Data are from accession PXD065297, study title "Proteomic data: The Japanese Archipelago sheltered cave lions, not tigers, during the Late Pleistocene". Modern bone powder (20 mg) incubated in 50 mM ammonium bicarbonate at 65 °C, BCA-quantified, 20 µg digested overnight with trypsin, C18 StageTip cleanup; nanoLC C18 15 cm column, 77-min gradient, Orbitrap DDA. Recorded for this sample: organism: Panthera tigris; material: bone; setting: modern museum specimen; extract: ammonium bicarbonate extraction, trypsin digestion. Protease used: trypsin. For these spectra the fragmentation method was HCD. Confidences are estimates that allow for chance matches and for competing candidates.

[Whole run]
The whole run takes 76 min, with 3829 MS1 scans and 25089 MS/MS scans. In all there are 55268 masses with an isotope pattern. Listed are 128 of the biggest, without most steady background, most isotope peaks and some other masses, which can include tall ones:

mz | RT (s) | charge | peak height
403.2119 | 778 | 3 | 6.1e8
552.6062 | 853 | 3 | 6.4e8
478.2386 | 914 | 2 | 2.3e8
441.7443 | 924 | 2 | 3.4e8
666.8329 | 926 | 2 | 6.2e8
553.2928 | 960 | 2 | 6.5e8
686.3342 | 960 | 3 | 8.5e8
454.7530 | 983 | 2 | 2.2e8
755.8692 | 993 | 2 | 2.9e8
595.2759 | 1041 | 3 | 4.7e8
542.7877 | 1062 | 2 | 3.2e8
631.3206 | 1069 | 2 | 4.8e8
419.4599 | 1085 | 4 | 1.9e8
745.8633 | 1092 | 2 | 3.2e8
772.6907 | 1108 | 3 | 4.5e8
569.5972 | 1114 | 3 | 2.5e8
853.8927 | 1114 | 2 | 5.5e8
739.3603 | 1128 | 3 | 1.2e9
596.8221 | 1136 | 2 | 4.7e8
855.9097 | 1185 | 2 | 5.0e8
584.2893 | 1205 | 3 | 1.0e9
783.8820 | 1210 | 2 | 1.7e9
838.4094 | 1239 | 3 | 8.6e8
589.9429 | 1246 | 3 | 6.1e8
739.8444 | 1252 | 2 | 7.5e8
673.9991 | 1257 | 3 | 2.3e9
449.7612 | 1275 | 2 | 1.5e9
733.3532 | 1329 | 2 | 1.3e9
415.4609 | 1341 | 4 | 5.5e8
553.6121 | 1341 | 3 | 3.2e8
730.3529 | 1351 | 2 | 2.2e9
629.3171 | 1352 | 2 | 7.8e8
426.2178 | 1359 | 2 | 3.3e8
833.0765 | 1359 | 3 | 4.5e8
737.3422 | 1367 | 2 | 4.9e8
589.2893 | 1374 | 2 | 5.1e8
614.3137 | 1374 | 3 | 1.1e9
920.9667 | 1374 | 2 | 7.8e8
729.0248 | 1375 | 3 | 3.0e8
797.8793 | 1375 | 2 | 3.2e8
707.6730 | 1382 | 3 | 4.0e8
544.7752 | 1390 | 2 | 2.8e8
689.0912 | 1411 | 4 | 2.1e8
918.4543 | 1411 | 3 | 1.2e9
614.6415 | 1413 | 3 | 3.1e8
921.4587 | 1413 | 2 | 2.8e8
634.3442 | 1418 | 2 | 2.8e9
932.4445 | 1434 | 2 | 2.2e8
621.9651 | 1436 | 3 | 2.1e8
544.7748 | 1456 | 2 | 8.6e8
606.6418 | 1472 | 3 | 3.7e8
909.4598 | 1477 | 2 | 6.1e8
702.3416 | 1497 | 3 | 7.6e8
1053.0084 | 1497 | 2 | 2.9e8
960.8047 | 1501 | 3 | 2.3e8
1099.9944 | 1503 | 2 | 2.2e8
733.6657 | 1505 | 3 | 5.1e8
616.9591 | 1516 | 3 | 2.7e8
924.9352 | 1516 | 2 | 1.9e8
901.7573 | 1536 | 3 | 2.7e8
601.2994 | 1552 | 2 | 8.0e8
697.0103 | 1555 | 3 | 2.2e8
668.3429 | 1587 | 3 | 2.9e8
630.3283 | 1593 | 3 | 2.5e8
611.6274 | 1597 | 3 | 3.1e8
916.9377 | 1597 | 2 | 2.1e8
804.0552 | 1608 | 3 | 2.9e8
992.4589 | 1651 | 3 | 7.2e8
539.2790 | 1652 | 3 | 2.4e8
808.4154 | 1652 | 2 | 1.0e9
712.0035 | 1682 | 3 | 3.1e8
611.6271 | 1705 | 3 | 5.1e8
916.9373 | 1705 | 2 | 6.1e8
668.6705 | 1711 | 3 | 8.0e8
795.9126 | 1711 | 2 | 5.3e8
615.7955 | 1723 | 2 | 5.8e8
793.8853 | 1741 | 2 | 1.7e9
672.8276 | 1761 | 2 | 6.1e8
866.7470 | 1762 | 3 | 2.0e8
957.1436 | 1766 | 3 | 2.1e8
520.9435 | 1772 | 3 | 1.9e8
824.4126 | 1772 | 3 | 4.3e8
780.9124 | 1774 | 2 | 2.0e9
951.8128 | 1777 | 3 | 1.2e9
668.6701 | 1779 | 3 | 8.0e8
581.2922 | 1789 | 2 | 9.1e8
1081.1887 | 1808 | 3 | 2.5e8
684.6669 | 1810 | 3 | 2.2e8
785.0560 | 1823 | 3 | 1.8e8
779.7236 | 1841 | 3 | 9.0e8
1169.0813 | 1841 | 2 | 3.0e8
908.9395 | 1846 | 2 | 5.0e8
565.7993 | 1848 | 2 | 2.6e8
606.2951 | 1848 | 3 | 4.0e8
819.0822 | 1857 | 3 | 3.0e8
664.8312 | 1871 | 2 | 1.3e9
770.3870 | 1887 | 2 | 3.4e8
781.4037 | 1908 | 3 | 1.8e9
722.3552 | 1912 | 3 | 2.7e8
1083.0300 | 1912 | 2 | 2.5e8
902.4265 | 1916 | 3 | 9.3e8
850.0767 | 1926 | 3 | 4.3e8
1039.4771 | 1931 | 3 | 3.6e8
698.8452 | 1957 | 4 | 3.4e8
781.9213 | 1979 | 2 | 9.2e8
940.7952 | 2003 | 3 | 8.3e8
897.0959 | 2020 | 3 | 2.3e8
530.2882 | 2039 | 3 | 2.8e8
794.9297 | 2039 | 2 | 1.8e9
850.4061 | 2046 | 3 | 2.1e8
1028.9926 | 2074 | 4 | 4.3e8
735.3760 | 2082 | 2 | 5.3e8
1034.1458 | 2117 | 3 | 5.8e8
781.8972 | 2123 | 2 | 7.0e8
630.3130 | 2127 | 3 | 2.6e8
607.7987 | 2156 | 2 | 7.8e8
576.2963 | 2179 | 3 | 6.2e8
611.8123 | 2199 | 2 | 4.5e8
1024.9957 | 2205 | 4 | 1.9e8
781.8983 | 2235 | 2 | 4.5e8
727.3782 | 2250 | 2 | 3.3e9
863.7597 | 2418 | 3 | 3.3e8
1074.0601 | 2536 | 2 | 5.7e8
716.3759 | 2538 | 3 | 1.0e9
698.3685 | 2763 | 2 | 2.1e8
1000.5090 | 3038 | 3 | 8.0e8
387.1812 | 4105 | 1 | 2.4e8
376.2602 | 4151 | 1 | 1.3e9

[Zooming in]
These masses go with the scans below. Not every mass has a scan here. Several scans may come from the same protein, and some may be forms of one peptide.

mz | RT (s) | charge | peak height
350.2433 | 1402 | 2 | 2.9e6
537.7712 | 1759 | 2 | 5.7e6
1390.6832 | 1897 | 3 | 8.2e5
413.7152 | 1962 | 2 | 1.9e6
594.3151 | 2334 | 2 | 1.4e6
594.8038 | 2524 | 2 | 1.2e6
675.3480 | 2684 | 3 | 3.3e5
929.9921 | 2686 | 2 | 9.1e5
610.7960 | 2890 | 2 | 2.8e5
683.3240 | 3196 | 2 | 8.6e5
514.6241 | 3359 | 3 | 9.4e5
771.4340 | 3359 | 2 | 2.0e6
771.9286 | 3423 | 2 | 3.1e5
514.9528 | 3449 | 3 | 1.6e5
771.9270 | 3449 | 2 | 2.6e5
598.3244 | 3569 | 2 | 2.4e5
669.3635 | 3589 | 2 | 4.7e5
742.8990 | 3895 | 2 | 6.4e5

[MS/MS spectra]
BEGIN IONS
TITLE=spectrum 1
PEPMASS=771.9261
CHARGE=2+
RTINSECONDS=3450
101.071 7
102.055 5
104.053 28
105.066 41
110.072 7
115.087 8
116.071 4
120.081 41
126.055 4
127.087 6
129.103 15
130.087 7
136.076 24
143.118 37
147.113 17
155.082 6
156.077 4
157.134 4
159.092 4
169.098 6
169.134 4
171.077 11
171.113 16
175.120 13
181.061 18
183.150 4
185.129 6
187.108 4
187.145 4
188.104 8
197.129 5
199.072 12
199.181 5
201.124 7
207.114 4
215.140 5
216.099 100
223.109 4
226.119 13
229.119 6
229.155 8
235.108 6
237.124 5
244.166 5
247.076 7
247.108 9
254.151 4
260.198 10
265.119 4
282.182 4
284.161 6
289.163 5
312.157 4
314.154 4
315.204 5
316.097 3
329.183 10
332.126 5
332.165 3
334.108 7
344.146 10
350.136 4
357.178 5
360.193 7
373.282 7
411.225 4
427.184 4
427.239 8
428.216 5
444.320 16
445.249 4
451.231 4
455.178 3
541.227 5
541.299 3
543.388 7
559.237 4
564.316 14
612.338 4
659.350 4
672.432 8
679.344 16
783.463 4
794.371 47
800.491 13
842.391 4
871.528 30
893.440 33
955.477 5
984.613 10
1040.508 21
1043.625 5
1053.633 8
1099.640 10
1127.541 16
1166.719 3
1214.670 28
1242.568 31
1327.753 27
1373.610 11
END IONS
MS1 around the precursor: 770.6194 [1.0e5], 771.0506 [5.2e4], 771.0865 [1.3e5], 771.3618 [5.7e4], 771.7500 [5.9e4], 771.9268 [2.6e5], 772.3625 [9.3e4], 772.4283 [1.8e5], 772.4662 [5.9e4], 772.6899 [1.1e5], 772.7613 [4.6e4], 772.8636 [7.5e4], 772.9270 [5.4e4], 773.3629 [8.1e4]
Candidates:
  SQLDN[Deamidated]LAQEVALLK, very strong, 99%
Protein: C-type lectin domain family 3 member B (CLEC3B, A0A8C8WF37, Panthera leo)
Peak assignments: 216.099 b2 | 871.528 y8 | 1214.670 y11 | 1327.753 y12 | 147.113 y1 | 444.320 y4 | 129.103 y1-H2O | 800.491 y7 | 199.072 b2-NH3 | 260.198 y2 | 329.183 b3 | 1099.640 y10 | 344.146 LDN[Deamidated] internal | 984.613 y9 | 672.432 y6 | 188.104 a2 | 373.282 y3 | 543.388 y5 | 101.071 Q immonium | 130.087 y1-NH3 | 102.055 E immonium | 428.216 N[Deamidated]LAQ internal | 541.227 b5-H2O | 357.178 QLD internal | 312.157 b3-NH3 | 559.237 b5 | 783.463 y7-NH3 | 427.184 b4-NH3

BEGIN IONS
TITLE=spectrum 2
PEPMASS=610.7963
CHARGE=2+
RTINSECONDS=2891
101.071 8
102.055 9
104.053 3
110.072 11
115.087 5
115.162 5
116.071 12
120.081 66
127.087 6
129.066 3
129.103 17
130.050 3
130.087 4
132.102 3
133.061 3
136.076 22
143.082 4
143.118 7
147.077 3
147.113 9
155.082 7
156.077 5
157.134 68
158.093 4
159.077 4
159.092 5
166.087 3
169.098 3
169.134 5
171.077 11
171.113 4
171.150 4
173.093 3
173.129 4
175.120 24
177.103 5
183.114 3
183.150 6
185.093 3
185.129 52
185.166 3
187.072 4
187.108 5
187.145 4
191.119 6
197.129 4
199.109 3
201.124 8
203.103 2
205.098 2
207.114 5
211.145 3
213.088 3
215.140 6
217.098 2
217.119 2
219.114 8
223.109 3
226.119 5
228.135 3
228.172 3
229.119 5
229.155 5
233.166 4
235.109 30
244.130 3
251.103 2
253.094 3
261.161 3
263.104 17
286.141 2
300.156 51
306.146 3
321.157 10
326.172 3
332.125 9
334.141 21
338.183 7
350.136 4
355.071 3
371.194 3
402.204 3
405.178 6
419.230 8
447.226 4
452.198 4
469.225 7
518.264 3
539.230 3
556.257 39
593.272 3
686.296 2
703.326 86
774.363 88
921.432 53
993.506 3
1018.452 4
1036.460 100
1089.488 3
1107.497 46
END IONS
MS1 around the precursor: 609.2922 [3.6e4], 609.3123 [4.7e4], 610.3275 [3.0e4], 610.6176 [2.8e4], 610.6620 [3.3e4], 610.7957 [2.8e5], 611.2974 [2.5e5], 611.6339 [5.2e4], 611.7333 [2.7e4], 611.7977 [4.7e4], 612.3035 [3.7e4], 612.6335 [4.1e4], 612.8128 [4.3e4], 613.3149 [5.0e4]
Candidates:
  LADFAFSMYR, very strong, 99%
Protein: Serpin family A member 1 (SERPINA1, A0A8C8XZY4, Panthera leo)
Peak assignments: 1036.460 y8 | 774.363 y6 | 703.326 y5 | 157.134 a2 | 120.081 F immonium | 921.432 y7 | 185.129 b2 | 300.156 b3 | 1107.497 y9 | 556.257 y4 | 235.109 FS internal | 175.120 y1 | 136.076 Y immonium | 334.141 ADF internal | 263.104 DF internal | 321.157 y2-NH3 | 219.114 FA internal | 419.230 a4 | 338.183 y2 | 469.225 y3 | 405.178 ADFA internal | 191.119 FA-CO internal | 207.114 FS-CO internal | 1018.452 y8-H2O | 187.072 AD internal | 447.226 b4 | 452.198 y3-NH3 | 158.093 y1-NH3 | 159.077 AD-CO internal | 104.053 M immonium | 306.146 AFS internal | 1089.488 y9-H2O | 518.264 b5 | 539.230 y4-NH3 | 217.098 FS-H2O internal | 686.296 y5-NH3

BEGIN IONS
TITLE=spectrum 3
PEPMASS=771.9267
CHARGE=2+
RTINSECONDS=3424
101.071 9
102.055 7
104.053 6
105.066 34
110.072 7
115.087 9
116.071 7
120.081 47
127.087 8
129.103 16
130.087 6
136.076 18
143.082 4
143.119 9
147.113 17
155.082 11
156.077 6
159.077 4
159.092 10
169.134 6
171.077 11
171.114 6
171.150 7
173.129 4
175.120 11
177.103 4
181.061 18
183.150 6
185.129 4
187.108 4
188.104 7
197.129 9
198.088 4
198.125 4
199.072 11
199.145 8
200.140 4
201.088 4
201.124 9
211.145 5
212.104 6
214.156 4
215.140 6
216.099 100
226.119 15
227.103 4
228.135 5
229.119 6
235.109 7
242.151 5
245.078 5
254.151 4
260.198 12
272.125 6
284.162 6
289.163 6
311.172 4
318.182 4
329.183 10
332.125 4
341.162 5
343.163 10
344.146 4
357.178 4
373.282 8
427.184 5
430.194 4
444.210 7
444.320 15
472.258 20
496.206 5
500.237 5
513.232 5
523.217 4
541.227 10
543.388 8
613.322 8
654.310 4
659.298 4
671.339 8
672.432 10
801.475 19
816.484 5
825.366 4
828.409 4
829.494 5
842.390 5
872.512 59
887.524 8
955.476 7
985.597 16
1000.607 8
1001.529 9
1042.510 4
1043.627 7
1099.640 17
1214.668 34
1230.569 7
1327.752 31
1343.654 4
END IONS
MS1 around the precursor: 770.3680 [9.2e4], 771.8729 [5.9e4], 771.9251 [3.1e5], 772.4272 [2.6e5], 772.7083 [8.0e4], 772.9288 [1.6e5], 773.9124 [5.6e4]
The same precursor as scan 1 and at about the same time. A modification may sit on another residue here, which would move the fragments between the two sites. Shared peaks include that scan's y2, y3, y4, y5, y6, y10, y11 and y12.
Candidates:
  SQLDNLAQ[Deamidated]EVALLK, very strong, 99%
Protein: C-type lectin domain family 3 member B (CLEC3B, A0A8C8WF37, Panthera leo)
Peak assignments: 216.099 b2 | 872.512 y8 | 1214.668 y11 | 1327.752 y12 | 801.475 y7 | 147.113 y1 | 1099.640 y10 | 985.597 y9 | 129.103 y1-H2O | 444.320 y4 | 260.198 y2 | 199.072 b2-NH3 | 541.227 b5-NH3 | 672.432 y6 | 329.183 b3 | 343.163 LDN internal | 201.124 LD-CO internal | 101.071 Q immonium | 143.119 VA-CO internal | 373.282 y3 | 543.388 y5 | 671.339 b6 | 102.055 E immonium | 188.104 a2 | 444.210 b4 | 130.087 y1-NH3 | 171.114 VA internal | 229.119 LD internal | 228.135 NL internal | 242.151 QL internal | 427.184 b4-NH3 | 200.140 NL-CO internal | 357.178 QLD internal | 198.088 b2-H2O | 654.310 b6-NH3 | 185.129 LA internal | 214.156 QL-CO internal | 201.088 AQ[Deamidated] internal | 311.172 b3-H2O

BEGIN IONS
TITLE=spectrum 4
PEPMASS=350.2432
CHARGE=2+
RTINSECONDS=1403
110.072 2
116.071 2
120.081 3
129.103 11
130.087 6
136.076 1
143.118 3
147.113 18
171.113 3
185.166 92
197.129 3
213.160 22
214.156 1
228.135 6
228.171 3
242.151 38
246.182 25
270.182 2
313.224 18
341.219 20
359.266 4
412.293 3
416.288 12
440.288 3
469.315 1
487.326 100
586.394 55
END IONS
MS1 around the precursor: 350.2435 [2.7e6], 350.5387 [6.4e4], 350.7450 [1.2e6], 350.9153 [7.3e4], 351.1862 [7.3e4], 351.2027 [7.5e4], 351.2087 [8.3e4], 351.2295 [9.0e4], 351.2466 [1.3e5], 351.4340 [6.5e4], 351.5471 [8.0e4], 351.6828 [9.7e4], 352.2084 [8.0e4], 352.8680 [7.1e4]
Candidates:
  LAGVLVK, moderate, 80%
  anything else, very weak, 20%
Peak assignments: 586.394 y6 | 242.151 b3 | 246.182 y2 | 341.219 b4 | 147.113 y1 | 313.224 a4 | 129.103 y1-H2O | 130.087 y1-NH3 | 228.135 AGV internal | 359.266 y3 | 228.171 y2-H2O | 270.182 GVL internal | 214.156 a3

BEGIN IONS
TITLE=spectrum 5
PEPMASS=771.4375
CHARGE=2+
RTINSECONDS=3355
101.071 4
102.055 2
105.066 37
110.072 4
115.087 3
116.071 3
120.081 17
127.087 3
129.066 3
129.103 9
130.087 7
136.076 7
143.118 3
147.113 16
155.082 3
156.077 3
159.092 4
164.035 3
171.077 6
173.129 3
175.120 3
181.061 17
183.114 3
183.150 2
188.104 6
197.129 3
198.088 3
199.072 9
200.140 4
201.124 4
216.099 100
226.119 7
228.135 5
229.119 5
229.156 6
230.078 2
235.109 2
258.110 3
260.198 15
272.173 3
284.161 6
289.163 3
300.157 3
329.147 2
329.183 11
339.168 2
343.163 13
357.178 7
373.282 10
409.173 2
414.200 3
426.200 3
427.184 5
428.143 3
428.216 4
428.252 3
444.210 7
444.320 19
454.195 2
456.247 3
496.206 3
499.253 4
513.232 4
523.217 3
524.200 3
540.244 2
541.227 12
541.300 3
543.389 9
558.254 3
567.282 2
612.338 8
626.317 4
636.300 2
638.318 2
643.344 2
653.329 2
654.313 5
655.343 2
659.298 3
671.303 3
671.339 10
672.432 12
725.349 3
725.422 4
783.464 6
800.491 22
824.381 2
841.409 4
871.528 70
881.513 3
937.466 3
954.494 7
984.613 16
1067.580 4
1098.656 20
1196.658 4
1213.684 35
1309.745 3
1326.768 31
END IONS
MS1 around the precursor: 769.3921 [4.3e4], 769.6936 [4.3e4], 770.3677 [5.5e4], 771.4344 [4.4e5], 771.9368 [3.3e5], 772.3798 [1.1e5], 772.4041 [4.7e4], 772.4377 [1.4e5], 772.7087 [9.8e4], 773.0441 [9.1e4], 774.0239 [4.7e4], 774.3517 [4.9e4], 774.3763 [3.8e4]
Compared with scan 1, the neutral mass is about 0.98 Da lighter. Shared peaks include that scan's y2, y3, y4, y5, y6, y7, y8 and y9. Shifted by that mass: that scan's b5 to 558.254, y10 to 1098.656, y11 to 1213.684, y12 to 1326.768.
Candidates:
  SQLDNLAQEVALLK, very strong, 99%
Protein: C-type lectin domain family 3 member B (CLEC3B, A0A8C8WF37, Panthera leo)
Peak assignments: 216.099 b2 | 871.528 y8 | 1213.684 y11 | 1326.768 y12 | 800.491 y7 | 1098.656 y10 | 444.320 y4 | 984.613 y9 | 147.113 y1 | 260.198 y2 | 343.163 LDN internal | 541.227 b5-NH3 | 672.432 y6 | 329.183 b3 | 671.339 b6 | 373.282 y3 | 543.389 y5 | 199.072 b2-NH3 | 129.103 y1-H2O | 357.178 QLD internal | 130.087 y1-NH3 | 444.210 b4 | 188.104 a2 | 783.464 y7-NH3 | 427.184 b4-NH3 | 229.119 LD internal | 654.313 b6-NH3 | 228.135 NL internal | 428.216 AQEV internal | 101.071 Q immonium | 1196.658 y11-NH3 | 201.124 LD-CO internal | 200.140 NL-CO internal | 558.254 b5 | 300.157 EVA internal | 456.247 LDNL internal | 198.088 b2-H2O | 258.110 QE internal | 414.200 DNLA internal | 426.200 b4-H2O | 725.349 b7-NH3 | 1309.745 y12-NH3 | 540.244 b5-H2O | 653.329 b6-H2O | 102.055 E immonium | 230.078 DN internal | 643.344 a6 | 329.147 AQE internal

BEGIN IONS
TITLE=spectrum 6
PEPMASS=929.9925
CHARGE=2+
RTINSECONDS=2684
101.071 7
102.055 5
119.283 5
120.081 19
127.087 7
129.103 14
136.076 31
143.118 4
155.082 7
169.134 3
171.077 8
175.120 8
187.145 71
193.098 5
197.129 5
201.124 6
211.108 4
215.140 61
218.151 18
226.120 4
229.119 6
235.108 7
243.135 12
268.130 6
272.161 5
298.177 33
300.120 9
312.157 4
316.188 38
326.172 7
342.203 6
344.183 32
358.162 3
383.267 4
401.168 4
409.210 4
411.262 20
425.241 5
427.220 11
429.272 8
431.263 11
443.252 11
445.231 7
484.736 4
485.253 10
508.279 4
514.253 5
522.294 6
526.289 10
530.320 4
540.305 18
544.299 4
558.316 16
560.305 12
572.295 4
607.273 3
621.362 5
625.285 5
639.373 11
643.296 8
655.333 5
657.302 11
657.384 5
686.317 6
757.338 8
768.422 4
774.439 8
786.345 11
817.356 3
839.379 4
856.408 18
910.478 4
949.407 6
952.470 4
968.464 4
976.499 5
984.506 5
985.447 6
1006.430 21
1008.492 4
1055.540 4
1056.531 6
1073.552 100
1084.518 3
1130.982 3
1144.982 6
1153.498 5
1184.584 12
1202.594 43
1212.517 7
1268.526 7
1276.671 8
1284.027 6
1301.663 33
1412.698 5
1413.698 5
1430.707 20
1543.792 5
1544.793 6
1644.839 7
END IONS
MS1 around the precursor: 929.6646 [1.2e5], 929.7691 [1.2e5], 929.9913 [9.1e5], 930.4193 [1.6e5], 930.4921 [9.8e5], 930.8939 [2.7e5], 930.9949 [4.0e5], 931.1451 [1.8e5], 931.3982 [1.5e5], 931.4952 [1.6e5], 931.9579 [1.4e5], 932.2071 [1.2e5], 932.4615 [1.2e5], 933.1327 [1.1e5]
Candidates:
  TITLEVEPSDTIENVKA, very strong, 99%
Protein: Ubiquitin-like domain-containing protein (A0A8C8Y3N2, Panthera leo)
Peak assignments: 1073.552 y10 | 187.145 a2 | 215.140 b2 | 1202.594 y11 | 316.188 b3 | 1301.663 y12 | 298.177 b3-H2O | 344.183 TLE internal | 411.262 b4-H2O | 1430.707 y13 | 540.305 b5-H2O | 218.151 y2 | 558.316 b5 | 1184.584 y11-H2O | 243.135 LE internal | 560.305 y5 | 443.252 TLEV internal | 431.263 y4 | 639.373 b6-H2O | 300.120 PSD internal | 429.272 b4 | 774.439 y7 | 643.296 PSDTIE internal | 1644.839 y15 | 326.172 VEP internal | 229.119 EV internal | 1544.793 y14 isotope | 342.203 LEV internal | 201.124 y2-NH3 | 1056.531 y10-NH3 | 1543.792 y14 | 197.129 b2-H2O | 514.253 PSDTI internal | 1413.698 y13-H2O isotope | 1412.698 y13-H2O | 657.384 b6 | 976.499 y9 | 102.055 E immonium | 211.108 EV-H2O internal | 401.168 PSDT internal | 530.320 a5 | 768.422 b7-H2O | 1055.540 y10-H2O | 358.162 EVE internal

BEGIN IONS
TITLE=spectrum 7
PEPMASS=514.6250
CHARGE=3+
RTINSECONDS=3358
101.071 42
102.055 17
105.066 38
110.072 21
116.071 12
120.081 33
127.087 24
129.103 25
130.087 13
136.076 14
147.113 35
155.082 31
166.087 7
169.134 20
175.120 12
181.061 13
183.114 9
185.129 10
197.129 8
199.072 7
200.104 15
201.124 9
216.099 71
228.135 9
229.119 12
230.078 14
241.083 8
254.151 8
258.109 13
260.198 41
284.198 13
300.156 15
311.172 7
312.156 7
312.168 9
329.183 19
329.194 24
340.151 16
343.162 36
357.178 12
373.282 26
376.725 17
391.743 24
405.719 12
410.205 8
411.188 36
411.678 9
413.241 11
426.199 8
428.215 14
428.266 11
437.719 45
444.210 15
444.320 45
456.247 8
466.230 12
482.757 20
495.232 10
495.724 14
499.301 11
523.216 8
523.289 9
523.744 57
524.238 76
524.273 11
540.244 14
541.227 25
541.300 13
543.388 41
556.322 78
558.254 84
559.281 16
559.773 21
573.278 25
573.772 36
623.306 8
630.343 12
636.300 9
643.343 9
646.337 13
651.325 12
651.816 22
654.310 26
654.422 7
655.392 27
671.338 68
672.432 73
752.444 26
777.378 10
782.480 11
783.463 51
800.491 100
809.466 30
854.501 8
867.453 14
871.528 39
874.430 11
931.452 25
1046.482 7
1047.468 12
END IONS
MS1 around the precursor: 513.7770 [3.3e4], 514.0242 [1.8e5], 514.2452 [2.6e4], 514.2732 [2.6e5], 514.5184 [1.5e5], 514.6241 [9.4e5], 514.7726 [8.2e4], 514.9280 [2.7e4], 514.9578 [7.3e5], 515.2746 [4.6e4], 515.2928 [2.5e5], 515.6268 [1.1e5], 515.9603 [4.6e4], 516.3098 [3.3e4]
The same neutral mass as scan 5, in a different charge state and at about the same time. The peaks in common include scan 5's y1, y2, y3, y4, y5, y6, y7 and y8.
Candidates:
  SQLDNLAQEVALLK, very strong, 99%
Protein: C-type lectin domain family 3 member B (CLEC3B, A0A8C8WF37, Panthera leo)
Peak assignments: 800.491 y7 | 558.254 b5 | 672.432 y6 | 216.099 b2 | 671.338 b6 | 783.463 y7-NH3 | 444.320 y4 | 101.071 Q immonium | 543.388 y5 | 260.198 y2 | 871.528 y8 | 343.162 LDN internal | 147.113 y1 | 654.310 b6-NH3 | 373.282 y3 | 541.227 b5-NH3 | 129.103 y1-H2O | 391.743 y7-H2O²⁺ | 329.183 b3 | 102.055 E immonium | 300.156 EVA internal | 444.210 b4 | 428.215 AQEV internal | 540.244 b5-H2O | 130.087 y1-NH3 | 284.198 VAL internal | 357.178 QLD internal | 413.241 EVAL internal | 782.480 y7-H2O | 643.343 a6 | 426.199 b4-H2O | 456.247 LDNL internal | 854.501 y8-NH3 | 311.172 b3-H2O | 654.422 y6-H2O | 199.072 b2-NH3 | 312.156 b3-NH3

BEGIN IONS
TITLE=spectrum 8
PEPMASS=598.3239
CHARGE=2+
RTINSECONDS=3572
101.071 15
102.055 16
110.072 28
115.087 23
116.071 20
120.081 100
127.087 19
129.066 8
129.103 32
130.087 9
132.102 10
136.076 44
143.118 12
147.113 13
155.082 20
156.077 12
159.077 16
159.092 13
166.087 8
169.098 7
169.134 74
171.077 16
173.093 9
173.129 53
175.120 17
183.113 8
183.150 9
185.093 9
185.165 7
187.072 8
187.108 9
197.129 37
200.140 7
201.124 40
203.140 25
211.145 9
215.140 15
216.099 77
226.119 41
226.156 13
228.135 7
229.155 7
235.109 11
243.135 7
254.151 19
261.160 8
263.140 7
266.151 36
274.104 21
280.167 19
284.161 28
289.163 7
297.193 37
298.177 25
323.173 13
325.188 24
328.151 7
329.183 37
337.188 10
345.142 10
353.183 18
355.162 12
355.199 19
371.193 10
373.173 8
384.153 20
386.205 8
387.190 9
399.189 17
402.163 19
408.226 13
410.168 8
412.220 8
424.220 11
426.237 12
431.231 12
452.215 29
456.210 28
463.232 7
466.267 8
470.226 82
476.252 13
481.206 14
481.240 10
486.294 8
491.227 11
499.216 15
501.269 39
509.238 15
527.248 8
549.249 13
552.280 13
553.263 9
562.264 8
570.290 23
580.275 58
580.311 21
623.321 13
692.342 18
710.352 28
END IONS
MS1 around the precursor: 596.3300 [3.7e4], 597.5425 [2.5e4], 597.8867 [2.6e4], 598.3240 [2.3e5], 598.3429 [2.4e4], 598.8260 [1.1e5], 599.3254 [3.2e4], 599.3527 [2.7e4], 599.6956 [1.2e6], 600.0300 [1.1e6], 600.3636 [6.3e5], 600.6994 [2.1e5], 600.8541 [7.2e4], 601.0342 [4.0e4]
Candidates:
  TNIFFSPVSIA, moderate, 75%
  anything else, very weak, 25%
Protein: Serpin family A member 1 (SERPINA1, A0A8C8XZY4, Panthera leo), if the peptide is right
Peak assignments: 120.081 F immonium | 216.099 b2 | 329.183 b3 | 710.352 b6 | 203.140 y2 | 692.342 b6-H2O | 476.252 b4 | 623.321 b5 | 486.294 y5

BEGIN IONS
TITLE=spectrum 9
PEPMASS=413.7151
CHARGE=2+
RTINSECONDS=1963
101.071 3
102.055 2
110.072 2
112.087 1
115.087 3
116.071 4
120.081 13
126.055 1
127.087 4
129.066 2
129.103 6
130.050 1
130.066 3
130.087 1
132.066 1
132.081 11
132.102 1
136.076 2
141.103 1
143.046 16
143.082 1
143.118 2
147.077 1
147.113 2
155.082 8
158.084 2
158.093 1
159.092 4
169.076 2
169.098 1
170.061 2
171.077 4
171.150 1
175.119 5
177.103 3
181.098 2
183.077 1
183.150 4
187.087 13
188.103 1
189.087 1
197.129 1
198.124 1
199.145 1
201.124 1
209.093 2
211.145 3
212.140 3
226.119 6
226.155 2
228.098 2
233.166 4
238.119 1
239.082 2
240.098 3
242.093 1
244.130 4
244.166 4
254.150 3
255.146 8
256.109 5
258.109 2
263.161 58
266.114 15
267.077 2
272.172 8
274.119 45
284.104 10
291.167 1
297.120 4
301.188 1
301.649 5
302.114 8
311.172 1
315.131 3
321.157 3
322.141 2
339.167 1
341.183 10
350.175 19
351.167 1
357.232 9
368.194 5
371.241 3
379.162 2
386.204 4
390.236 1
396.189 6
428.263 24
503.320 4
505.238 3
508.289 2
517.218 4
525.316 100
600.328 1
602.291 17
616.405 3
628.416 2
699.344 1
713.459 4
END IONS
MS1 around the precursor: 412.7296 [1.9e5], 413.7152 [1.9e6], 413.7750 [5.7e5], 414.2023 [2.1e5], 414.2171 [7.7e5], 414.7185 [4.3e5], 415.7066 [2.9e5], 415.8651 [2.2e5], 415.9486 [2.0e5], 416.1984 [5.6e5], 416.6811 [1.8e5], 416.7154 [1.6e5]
Candidates:
  DWPGVPR, very strong, 98%
Protein: Vitronectin (VTN, A0A8C8X9Q0, Panthera leo)
Peak assignments: 525.316 y5 | 263.161 y5²⁺ | 274.119 a2 | 428.263 y4 | 284.104 b2-H2O | 302.114 b2 | 255.146 y2-NH3 | 155.082 PG internal | 272.172 y2 | 175.119 y1 | 127.087 PG-CO internal | 159.092 W immonium | 254.150 PGV internal | 371.241 y3 | 508.289 y5-NH3 | 197.129 VP internal | 158.093 y1-NH3 | 112.087 R-NH3 immonium

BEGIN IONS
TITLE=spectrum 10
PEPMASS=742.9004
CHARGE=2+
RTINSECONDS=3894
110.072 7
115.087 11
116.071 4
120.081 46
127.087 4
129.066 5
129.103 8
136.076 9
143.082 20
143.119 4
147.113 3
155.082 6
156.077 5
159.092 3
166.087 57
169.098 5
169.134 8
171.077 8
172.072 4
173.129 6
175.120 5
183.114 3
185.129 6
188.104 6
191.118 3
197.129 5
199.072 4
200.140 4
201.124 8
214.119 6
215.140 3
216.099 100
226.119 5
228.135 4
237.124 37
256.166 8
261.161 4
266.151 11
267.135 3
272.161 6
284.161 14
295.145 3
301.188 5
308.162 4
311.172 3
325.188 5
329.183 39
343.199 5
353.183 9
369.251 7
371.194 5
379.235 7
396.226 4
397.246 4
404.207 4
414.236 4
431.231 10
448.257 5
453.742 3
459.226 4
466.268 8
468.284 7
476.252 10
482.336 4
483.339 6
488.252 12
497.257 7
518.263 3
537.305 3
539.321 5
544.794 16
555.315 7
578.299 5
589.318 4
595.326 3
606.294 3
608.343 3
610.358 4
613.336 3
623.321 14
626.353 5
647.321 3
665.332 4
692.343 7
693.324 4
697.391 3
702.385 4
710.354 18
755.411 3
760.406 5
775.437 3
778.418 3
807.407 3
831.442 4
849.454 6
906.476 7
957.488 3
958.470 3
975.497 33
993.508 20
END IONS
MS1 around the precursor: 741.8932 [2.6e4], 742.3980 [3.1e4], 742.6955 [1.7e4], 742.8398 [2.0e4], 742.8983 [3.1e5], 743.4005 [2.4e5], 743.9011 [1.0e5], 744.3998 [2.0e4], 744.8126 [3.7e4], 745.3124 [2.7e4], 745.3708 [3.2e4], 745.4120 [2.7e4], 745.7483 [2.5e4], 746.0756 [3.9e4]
Candidates:
  TNIFFSPVSIAAAF, very strong, 99%
Protein: Serpin family A member 1 (SERPINA1, A0A8C8XZY4, Panthera leo)
Peak assignments: 216.099 b2 | 166.087 y1 | 120.081 F immonium | 329.183 b3 | 237.124 y2 | 975.497 b9-H2O | 143.082 AA internal | 993.508 b9 | 710.354 b6 | 284.161 SPV internal | 623.321 b5 | 266.151 SPV-H2O internal | 115.087 AA-CO internal | 476.252 b4 | 431.231 FSPV internal | 256.166 IAA internal | 169.134 PV-CO internal | 201.124 SI internal | 468.284 PVSIA internal | 692.343 b6-H2O | 906.476 b8 | 188.104 a2 | 272.161 SIA internal | 185.129 IA internal | 214.119 AAA internal | 173.129 SI-CO internal | 197.129 PV internal | 343.199 SIAA internal | 539.321 PVSIAA internal | 448.257 a4 | 301.188 a3 | 371.194 SPVS internal | 228.135 NI internal | 200.140 NI-CO internal | 199.072 b2-NH3 | 693.324 b6-NH3 | 308.162 y3 | 397.246 PVSI internal | 261.161 IF internal | 459.226 b4-NH3 | 775.437 y8 | 606.294 b5-NH3 | 595.326 a5 | 295.145 FF internal | 311.172 b3-H2O | 183.114 SI-H2O internal | 807.407 b7

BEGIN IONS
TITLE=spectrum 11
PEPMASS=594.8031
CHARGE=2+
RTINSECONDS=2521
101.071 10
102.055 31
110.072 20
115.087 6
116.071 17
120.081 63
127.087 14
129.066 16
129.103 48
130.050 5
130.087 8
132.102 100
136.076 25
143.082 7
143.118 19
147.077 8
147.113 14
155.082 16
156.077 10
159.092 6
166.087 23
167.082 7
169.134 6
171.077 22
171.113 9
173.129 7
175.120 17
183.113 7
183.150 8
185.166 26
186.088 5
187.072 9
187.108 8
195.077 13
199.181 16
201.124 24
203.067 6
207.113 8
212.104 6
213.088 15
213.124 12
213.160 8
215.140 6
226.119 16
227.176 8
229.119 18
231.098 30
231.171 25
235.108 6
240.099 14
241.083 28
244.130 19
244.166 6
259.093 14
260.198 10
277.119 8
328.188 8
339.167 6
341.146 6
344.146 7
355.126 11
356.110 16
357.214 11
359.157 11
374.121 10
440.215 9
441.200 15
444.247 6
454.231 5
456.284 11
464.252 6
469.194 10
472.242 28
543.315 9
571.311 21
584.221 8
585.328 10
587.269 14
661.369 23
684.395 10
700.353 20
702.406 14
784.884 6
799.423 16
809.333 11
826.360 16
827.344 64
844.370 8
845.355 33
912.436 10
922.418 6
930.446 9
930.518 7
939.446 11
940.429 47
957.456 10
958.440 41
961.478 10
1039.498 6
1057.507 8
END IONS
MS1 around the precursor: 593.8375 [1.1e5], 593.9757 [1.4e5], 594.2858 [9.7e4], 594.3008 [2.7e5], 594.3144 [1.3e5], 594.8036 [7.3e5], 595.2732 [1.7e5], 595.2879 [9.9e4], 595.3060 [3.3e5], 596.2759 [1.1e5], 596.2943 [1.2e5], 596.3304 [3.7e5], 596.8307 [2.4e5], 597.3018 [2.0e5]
Candidates:
  EQ[Deamidated]DIDKDLVI, very strong, 98%
Protein: SPARC (SPARC, A0A8C8W9W3, Panthera leo)
Peak assignments: 132.102 y1 | 827.344 b7-H2O | 940.429 b8-H2O | 958.440 b8 | 845.355 b7 | 102.055 a1 | 231.098 a2 | 241.083 b2-H2O | 472.242 DIDK internal | 231.171 y2 | 356.110 b3-H2O | 702.406 y6 | 259.093 b2 | 357.214 IDK internal | 456.284 KDLV internal | 359.157 DKD internal | 684.395 y6-H2O | 374.121 b3 | 469.194 b4-H2O | 930.446 a8 | 328.188 DLV internal | 584.221 b5-H2O | 213.160 y2-H2O | 1057.507 b9 | 930.518 y8 | 344.146 DID internal | 1039.498 b9-H2O

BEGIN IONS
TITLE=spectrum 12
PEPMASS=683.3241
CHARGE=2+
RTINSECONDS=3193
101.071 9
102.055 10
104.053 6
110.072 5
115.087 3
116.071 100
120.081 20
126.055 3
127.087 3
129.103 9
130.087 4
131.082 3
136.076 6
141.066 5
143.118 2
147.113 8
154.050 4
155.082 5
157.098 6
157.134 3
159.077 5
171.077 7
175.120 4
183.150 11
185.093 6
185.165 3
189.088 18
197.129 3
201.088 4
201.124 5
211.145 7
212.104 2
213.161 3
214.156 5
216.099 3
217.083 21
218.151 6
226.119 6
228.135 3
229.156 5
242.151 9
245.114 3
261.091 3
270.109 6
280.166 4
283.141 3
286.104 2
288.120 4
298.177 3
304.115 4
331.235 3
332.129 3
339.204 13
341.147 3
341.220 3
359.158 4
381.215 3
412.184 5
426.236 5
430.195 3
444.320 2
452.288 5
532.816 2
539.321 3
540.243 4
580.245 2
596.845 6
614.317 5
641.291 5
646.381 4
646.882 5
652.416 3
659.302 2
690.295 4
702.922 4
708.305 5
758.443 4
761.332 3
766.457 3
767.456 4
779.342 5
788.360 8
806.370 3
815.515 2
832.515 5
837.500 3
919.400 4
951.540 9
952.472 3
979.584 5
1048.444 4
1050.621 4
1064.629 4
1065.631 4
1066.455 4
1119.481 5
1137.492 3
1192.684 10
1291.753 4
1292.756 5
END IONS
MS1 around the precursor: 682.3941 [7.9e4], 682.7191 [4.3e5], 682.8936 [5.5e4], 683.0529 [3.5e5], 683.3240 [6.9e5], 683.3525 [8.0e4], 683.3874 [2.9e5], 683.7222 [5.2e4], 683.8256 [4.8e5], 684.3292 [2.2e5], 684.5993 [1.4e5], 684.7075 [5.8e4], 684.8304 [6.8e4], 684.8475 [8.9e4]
Candidates:
  GTEAAGATFMEAIP, very strong, 99%
Protein: Serpin family A member 1 (SERPINA1, A0A8C8XZY4, Panthera leo)
Peak assignments: 116.071 y1 | 120.081 F immonium | 102.055 E immonium | 788.360 b9-H2O | 211.145 y2-H2O | 270.109 b3-H2O | 104.053 M immonium | 159.077 b2 | 1119.481 b12-H2O | 141.066 b2-H2O | 229.156 y2 | 412.184 b5-H2O | 641.291 b8-H2O | 1048.444 b11-H2O | 288.120 b3 | 1066.455 b11 | 359.158 b4 | 919.400 b10-H2O | 540.243 b7-H2O | 430.195 b5 | 341.147 b4-H2O | 332.129 MEA internal | 131.082 a2 | 806.370 b9 | 1137.492 b12 | 659.302 b8

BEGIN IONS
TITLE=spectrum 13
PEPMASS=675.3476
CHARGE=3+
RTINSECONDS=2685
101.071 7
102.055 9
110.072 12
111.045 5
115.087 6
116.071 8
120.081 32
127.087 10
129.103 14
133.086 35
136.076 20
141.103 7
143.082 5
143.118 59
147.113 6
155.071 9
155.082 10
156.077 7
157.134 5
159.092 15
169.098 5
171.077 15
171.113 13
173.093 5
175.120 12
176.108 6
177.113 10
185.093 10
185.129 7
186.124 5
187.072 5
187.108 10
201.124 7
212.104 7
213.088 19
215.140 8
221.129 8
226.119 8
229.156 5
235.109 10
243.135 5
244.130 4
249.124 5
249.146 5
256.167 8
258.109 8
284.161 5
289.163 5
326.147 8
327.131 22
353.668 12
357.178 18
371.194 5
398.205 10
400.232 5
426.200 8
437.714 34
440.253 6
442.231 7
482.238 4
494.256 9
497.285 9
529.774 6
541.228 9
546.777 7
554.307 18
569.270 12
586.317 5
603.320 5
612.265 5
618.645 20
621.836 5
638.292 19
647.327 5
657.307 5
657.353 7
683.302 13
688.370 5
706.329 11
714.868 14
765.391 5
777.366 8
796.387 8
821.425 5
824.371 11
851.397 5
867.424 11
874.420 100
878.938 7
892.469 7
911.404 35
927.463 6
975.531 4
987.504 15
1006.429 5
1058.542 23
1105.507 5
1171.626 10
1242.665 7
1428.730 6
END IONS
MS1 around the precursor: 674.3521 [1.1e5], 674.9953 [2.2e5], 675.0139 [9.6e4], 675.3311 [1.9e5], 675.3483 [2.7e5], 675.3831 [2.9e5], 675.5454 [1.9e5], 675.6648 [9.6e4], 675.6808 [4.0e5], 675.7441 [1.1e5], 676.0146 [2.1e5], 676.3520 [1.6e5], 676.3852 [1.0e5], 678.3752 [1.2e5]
Candidates:
  GIPDNVDAALALPAHSYSGR, very strong, 99%
Protein: Vitronectin (VTN, A0A8C8X9Q0, Panthera leo)
Peak assignments: 874.420 y8 | 143.118 a2 | 437.714 y8²⁺ | 1058.542 y10 | 327.131 PDN internal | 136.076 Y immonium | 618.645 y18³⁺ | 357.178 VDAA internal | 987.504 y9 | 714.868 y14²⁺ | 171.113 b2 | 569.270 y5 | 110.072 H immonium | 353.668 y6²⁺ | 175.120 y1 | 706.329 y6 | 1171.626 y11 | 494.256 y9²⁺ | 541.228 PDNVD internal | 256.167 AAL internal | 426.200 PDNV internal | 258.109 DAA internal | 777.366 y7 | 657.353 y13²⁺ | 878.938 y17²⁺ | 1242.665 y12 | 529.774 y10²⁺ | 927.463 y18²⁺ | 1428.730 y14 | 586.317 y11²⁺ | 821.425 y16²⁺ | 621.836 y12²⁺ | 371.194 DAAL internal | 612.265 PDNVDA internal | 482.238 y4

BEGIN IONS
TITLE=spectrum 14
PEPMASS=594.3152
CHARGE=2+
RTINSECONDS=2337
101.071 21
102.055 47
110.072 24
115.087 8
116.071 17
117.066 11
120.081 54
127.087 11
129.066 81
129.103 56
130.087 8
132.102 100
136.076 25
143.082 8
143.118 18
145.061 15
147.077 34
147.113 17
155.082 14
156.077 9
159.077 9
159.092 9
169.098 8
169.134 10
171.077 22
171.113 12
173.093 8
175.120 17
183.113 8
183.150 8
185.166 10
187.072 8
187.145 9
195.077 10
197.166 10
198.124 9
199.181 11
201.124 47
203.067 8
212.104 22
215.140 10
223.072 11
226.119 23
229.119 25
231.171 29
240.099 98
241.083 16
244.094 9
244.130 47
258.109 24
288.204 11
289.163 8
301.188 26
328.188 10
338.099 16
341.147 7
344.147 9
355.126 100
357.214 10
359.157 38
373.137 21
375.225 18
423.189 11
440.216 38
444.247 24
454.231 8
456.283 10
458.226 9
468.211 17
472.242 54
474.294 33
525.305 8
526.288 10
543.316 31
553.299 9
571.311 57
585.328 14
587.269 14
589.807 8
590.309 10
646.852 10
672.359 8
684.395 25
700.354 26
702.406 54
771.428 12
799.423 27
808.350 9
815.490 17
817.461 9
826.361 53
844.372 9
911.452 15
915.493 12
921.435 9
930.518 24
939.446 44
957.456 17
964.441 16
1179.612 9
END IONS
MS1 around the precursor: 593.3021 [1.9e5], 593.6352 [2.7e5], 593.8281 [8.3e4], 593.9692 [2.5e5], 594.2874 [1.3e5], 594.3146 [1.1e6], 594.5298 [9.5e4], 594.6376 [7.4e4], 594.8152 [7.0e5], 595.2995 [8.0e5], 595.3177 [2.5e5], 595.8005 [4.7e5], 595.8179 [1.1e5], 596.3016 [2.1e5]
Relative to scan 11, the neutral mass is about 0.98 Da lighter. The peaks in common include scan 11's y1, y2, y6 and y8. Shifted by that mass: scan 11's b3 to 373.137, b7 to 844.372, b8 to 957.456.
Candidates:
  EQDIDKDLVI, very strong, 99%
Protein: SPARC (SPARC, A0A8C8W9W3, Panthera leo)
Peak assignments: 355.126 b3-H2O | 132.102 y1 | 240.099 b2-H2O | 702.406 y6 | 472.242 DIDK internal | 826.361 b7-H2O | 102.055 a1 | 939.446 b8-H2O | 359.157 DKD internal | 231.171 y2 | 684.395 y6-H2O | 930.518 y8 | 258.109 b2 | 101.071 Q immonium | 373.137 b3 | 957.456 b8 | 815.490 y7 | 468.211 b4-H2O | 241.083 b2-NH3 | 357.214 IDK internal | 328.188 DLV internal | 456.283 KDLV internal | 344.147 DID internal | 844.372 b7

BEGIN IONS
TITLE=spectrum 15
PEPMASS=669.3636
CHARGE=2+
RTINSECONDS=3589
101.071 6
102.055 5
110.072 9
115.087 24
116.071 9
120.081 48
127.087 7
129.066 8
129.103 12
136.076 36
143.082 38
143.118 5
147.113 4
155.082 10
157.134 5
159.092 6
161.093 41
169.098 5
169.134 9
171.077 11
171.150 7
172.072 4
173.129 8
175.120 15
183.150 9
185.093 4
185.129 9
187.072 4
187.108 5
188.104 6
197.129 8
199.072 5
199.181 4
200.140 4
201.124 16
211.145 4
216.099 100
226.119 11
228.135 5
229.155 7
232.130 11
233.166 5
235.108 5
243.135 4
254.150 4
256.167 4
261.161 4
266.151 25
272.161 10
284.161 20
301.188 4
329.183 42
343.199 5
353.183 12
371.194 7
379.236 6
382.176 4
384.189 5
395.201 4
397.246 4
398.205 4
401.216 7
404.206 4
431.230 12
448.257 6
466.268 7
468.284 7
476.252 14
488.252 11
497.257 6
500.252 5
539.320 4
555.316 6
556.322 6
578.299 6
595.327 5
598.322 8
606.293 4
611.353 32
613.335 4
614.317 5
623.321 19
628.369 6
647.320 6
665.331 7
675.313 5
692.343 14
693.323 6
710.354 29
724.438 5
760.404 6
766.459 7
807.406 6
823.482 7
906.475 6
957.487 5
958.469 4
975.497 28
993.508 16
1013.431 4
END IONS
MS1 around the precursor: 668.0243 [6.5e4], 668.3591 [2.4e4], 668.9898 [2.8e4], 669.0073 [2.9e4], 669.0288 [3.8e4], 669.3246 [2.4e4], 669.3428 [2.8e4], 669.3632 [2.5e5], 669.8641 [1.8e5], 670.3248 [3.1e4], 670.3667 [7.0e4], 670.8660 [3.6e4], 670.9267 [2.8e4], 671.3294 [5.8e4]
Compared with scan 10, the neutral mass is about 147.07 Da lighter. Recurring here: that scan's b2, b3, b4, b5, b6, b7, b8 and b9. Moved by the same mass: that scan's y3 to 161.093 (y2 here), y8 to 628.369 (y7 here).
Candidates:
  TNIFFSPVSIAAA, very strong, 99%
Protein: Serpin family A member 1 (SERPINA1, A0A8C8XZY4, Panthera leo)
Peak assignments: 216.099 b2 | 120.081 F immonium | 329.183 b3 | 161.093 y2 | 143.082 y2-H2O | 710.354 b6 | 975.497 b9-H2O | 266.151 SPV-H2O internal | 284.161 SPV internal | 623.321 b5 | 993.508 b9 | 692.343 b6-H2O | 476.252 b4 | 431.230 FSPV internal | 232.130 y3 | 272.161 SIA internal | 371.194 SPVS internal | 468.284 PVSIA internal | 906.475 b8 | 188.104 a2 | 448.257 a4 | 693.323 b6-NH3 | 628.369 y7 | 807.406 b7 | 595.327 a5 | 343.199 SIAA internal | 199.072 b2-NH3 | 256.167 IAA internal | 301.188 a3 | 397.246 PVSI internal | 539.320 PVSIAA internal | 254.150 SIA-H2O internal | 382.176 FFS internal | 606.293 b5-NH3

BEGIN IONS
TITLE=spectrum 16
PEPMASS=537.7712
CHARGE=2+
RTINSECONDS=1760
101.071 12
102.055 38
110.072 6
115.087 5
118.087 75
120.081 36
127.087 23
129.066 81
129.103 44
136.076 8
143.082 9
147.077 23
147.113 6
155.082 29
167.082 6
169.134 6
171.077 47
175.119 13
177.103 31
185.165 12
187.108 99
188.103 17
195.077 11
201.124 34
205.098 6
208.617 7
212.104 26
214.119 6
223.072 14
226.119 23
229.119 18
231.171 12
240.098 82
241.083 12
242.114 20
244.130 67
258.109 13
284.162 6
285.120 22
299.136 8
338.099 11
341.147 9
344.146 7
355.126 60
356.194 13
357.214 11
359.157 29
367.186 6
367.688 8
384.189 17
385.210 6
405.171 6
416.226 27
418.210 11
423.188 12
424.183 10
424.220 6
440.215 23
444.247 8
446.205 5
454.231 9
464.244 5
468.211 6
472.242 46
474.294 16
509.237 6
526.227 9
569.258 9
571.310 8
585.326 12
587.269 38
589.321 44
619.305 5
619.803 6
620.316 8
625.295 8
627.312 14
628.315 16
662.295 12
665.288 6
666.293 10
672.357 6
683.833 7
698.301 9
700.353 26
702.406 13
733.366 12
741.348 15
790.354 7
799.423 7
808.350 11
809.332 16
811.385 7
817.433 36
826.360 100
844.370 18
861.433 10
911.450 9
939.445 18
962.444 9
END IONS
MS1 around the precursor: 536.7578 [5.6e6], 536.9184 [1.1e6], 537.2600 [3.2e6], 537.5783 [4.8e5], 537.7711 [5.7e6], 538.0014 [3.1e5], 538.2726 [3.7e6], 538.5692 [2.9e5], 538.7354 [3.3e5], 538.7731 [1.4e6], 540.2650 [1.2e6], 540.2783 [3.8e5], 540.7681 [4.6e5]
Against scan 14, the neutral mass is about 113.09 Da lighter. Recurring here: that scan's b2 and b7. Moved by the same mass: scan 14's y2 to 118.087 (y1 here), y6 to 589.321 (y5 here), y7 to 702.406 (y6 here), y8 to 817.433 (y7 here).
Candidates:
  EQDIDKDLV, very strong, 99%
Protein: SPARC (SPARC, A0A8C8W9W3, Panthera leo)
Peak assignments: 826.360 b7-H2O | 240.098 b2-H2O | 118.087 y1 | 355.126 b3-H2O | 472.242 DIDK internal | 589.321 y5 | 102.055 a1 | 817.433 y7 | 359.157 DKD internal | 844.370 b7 | 939.445 b8-H2O | 474.294 y4 | 702.406 y6 | 258.109 b2 | 231.171 y2 | 241.083 b2-NH3 | 101.071 Q immonium | 357.214 IDK internal | 571.310 y5-H2O | 344.146 DID internal | 799.423 y7-H2O | 468.211 b4-H2O | 464.244 y8-H2O²⁺

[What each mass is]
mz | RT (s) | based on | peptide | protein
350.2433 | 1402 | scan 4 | LAGVLVK (uncertain) | -
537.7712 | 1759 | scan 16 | EQDIDKDLV | SPARC
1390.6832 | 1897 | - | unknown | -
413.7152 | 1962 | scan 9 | DWPGVPR | VTN
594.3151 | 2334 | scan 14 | EQDIDKDLVI | SPARC
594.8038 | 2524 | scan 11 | EQ[Deamidated]DIDKDLVI | SPARC
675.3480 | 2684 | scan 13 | GIPDNVDAALALPAHSYSGR | VTN
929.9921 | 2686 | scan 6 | TITLEVEPSDTIENVKA | Ubiquitin-like domain-containing protein (A0A8C8Y3N2)
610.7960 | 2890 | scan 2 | LADFAFSMYR | SERPINA1
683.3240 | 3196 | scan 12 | GTEAAGATFMEAIP | SERPINA1
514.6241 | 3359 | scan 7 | SQLDNLAQEVALLK | CLEC3B
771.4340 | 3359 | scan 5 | SQLDNLAQEVALLK | CLEC3B
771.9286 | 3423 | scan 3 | SQLDNLAQ[Deamidated]EVALLK | CLEC3B
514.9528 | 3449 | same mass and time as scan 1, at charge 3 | SQLDN[Deamidated]LAQEVALLK | CLEC3B
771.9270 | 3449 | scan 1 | SQLDN[Deamidated]LAQEVALLK | CLEC3B
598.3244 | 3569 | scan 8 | TNIFFSPVSIA (uncertain) | SERPINA1, if the peptide is right
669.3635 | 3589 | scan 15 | TNIFFSPVSIAAA | SERPINA1
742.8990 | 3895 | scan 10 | TNIFFSPVSIAAAF | SERPINA1

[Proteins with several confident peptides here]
- Scans 2, 10, 12 and 15: 4 peptides of Serpin family A member 1 (SERPINA1, A0A8C8XZY4, Panthera leo). These scans cover residues 57-66, 75-88 and 371-384 of its 422 residues. Scan 8 may belong here too.
- Scans 9 and 13: 2 peptides of Vitronectin (VTN, A0A8C8X9Q0, Panthera leo). These scans cover residues 240-259 and 329-335 of its 468 residues.
- Scans 11, 14 and 16: 2 peptides of SPARC (SPARC, A0A8C8W9W3, Panthera leo). These scans cover residues 294-303 of its 303 residues.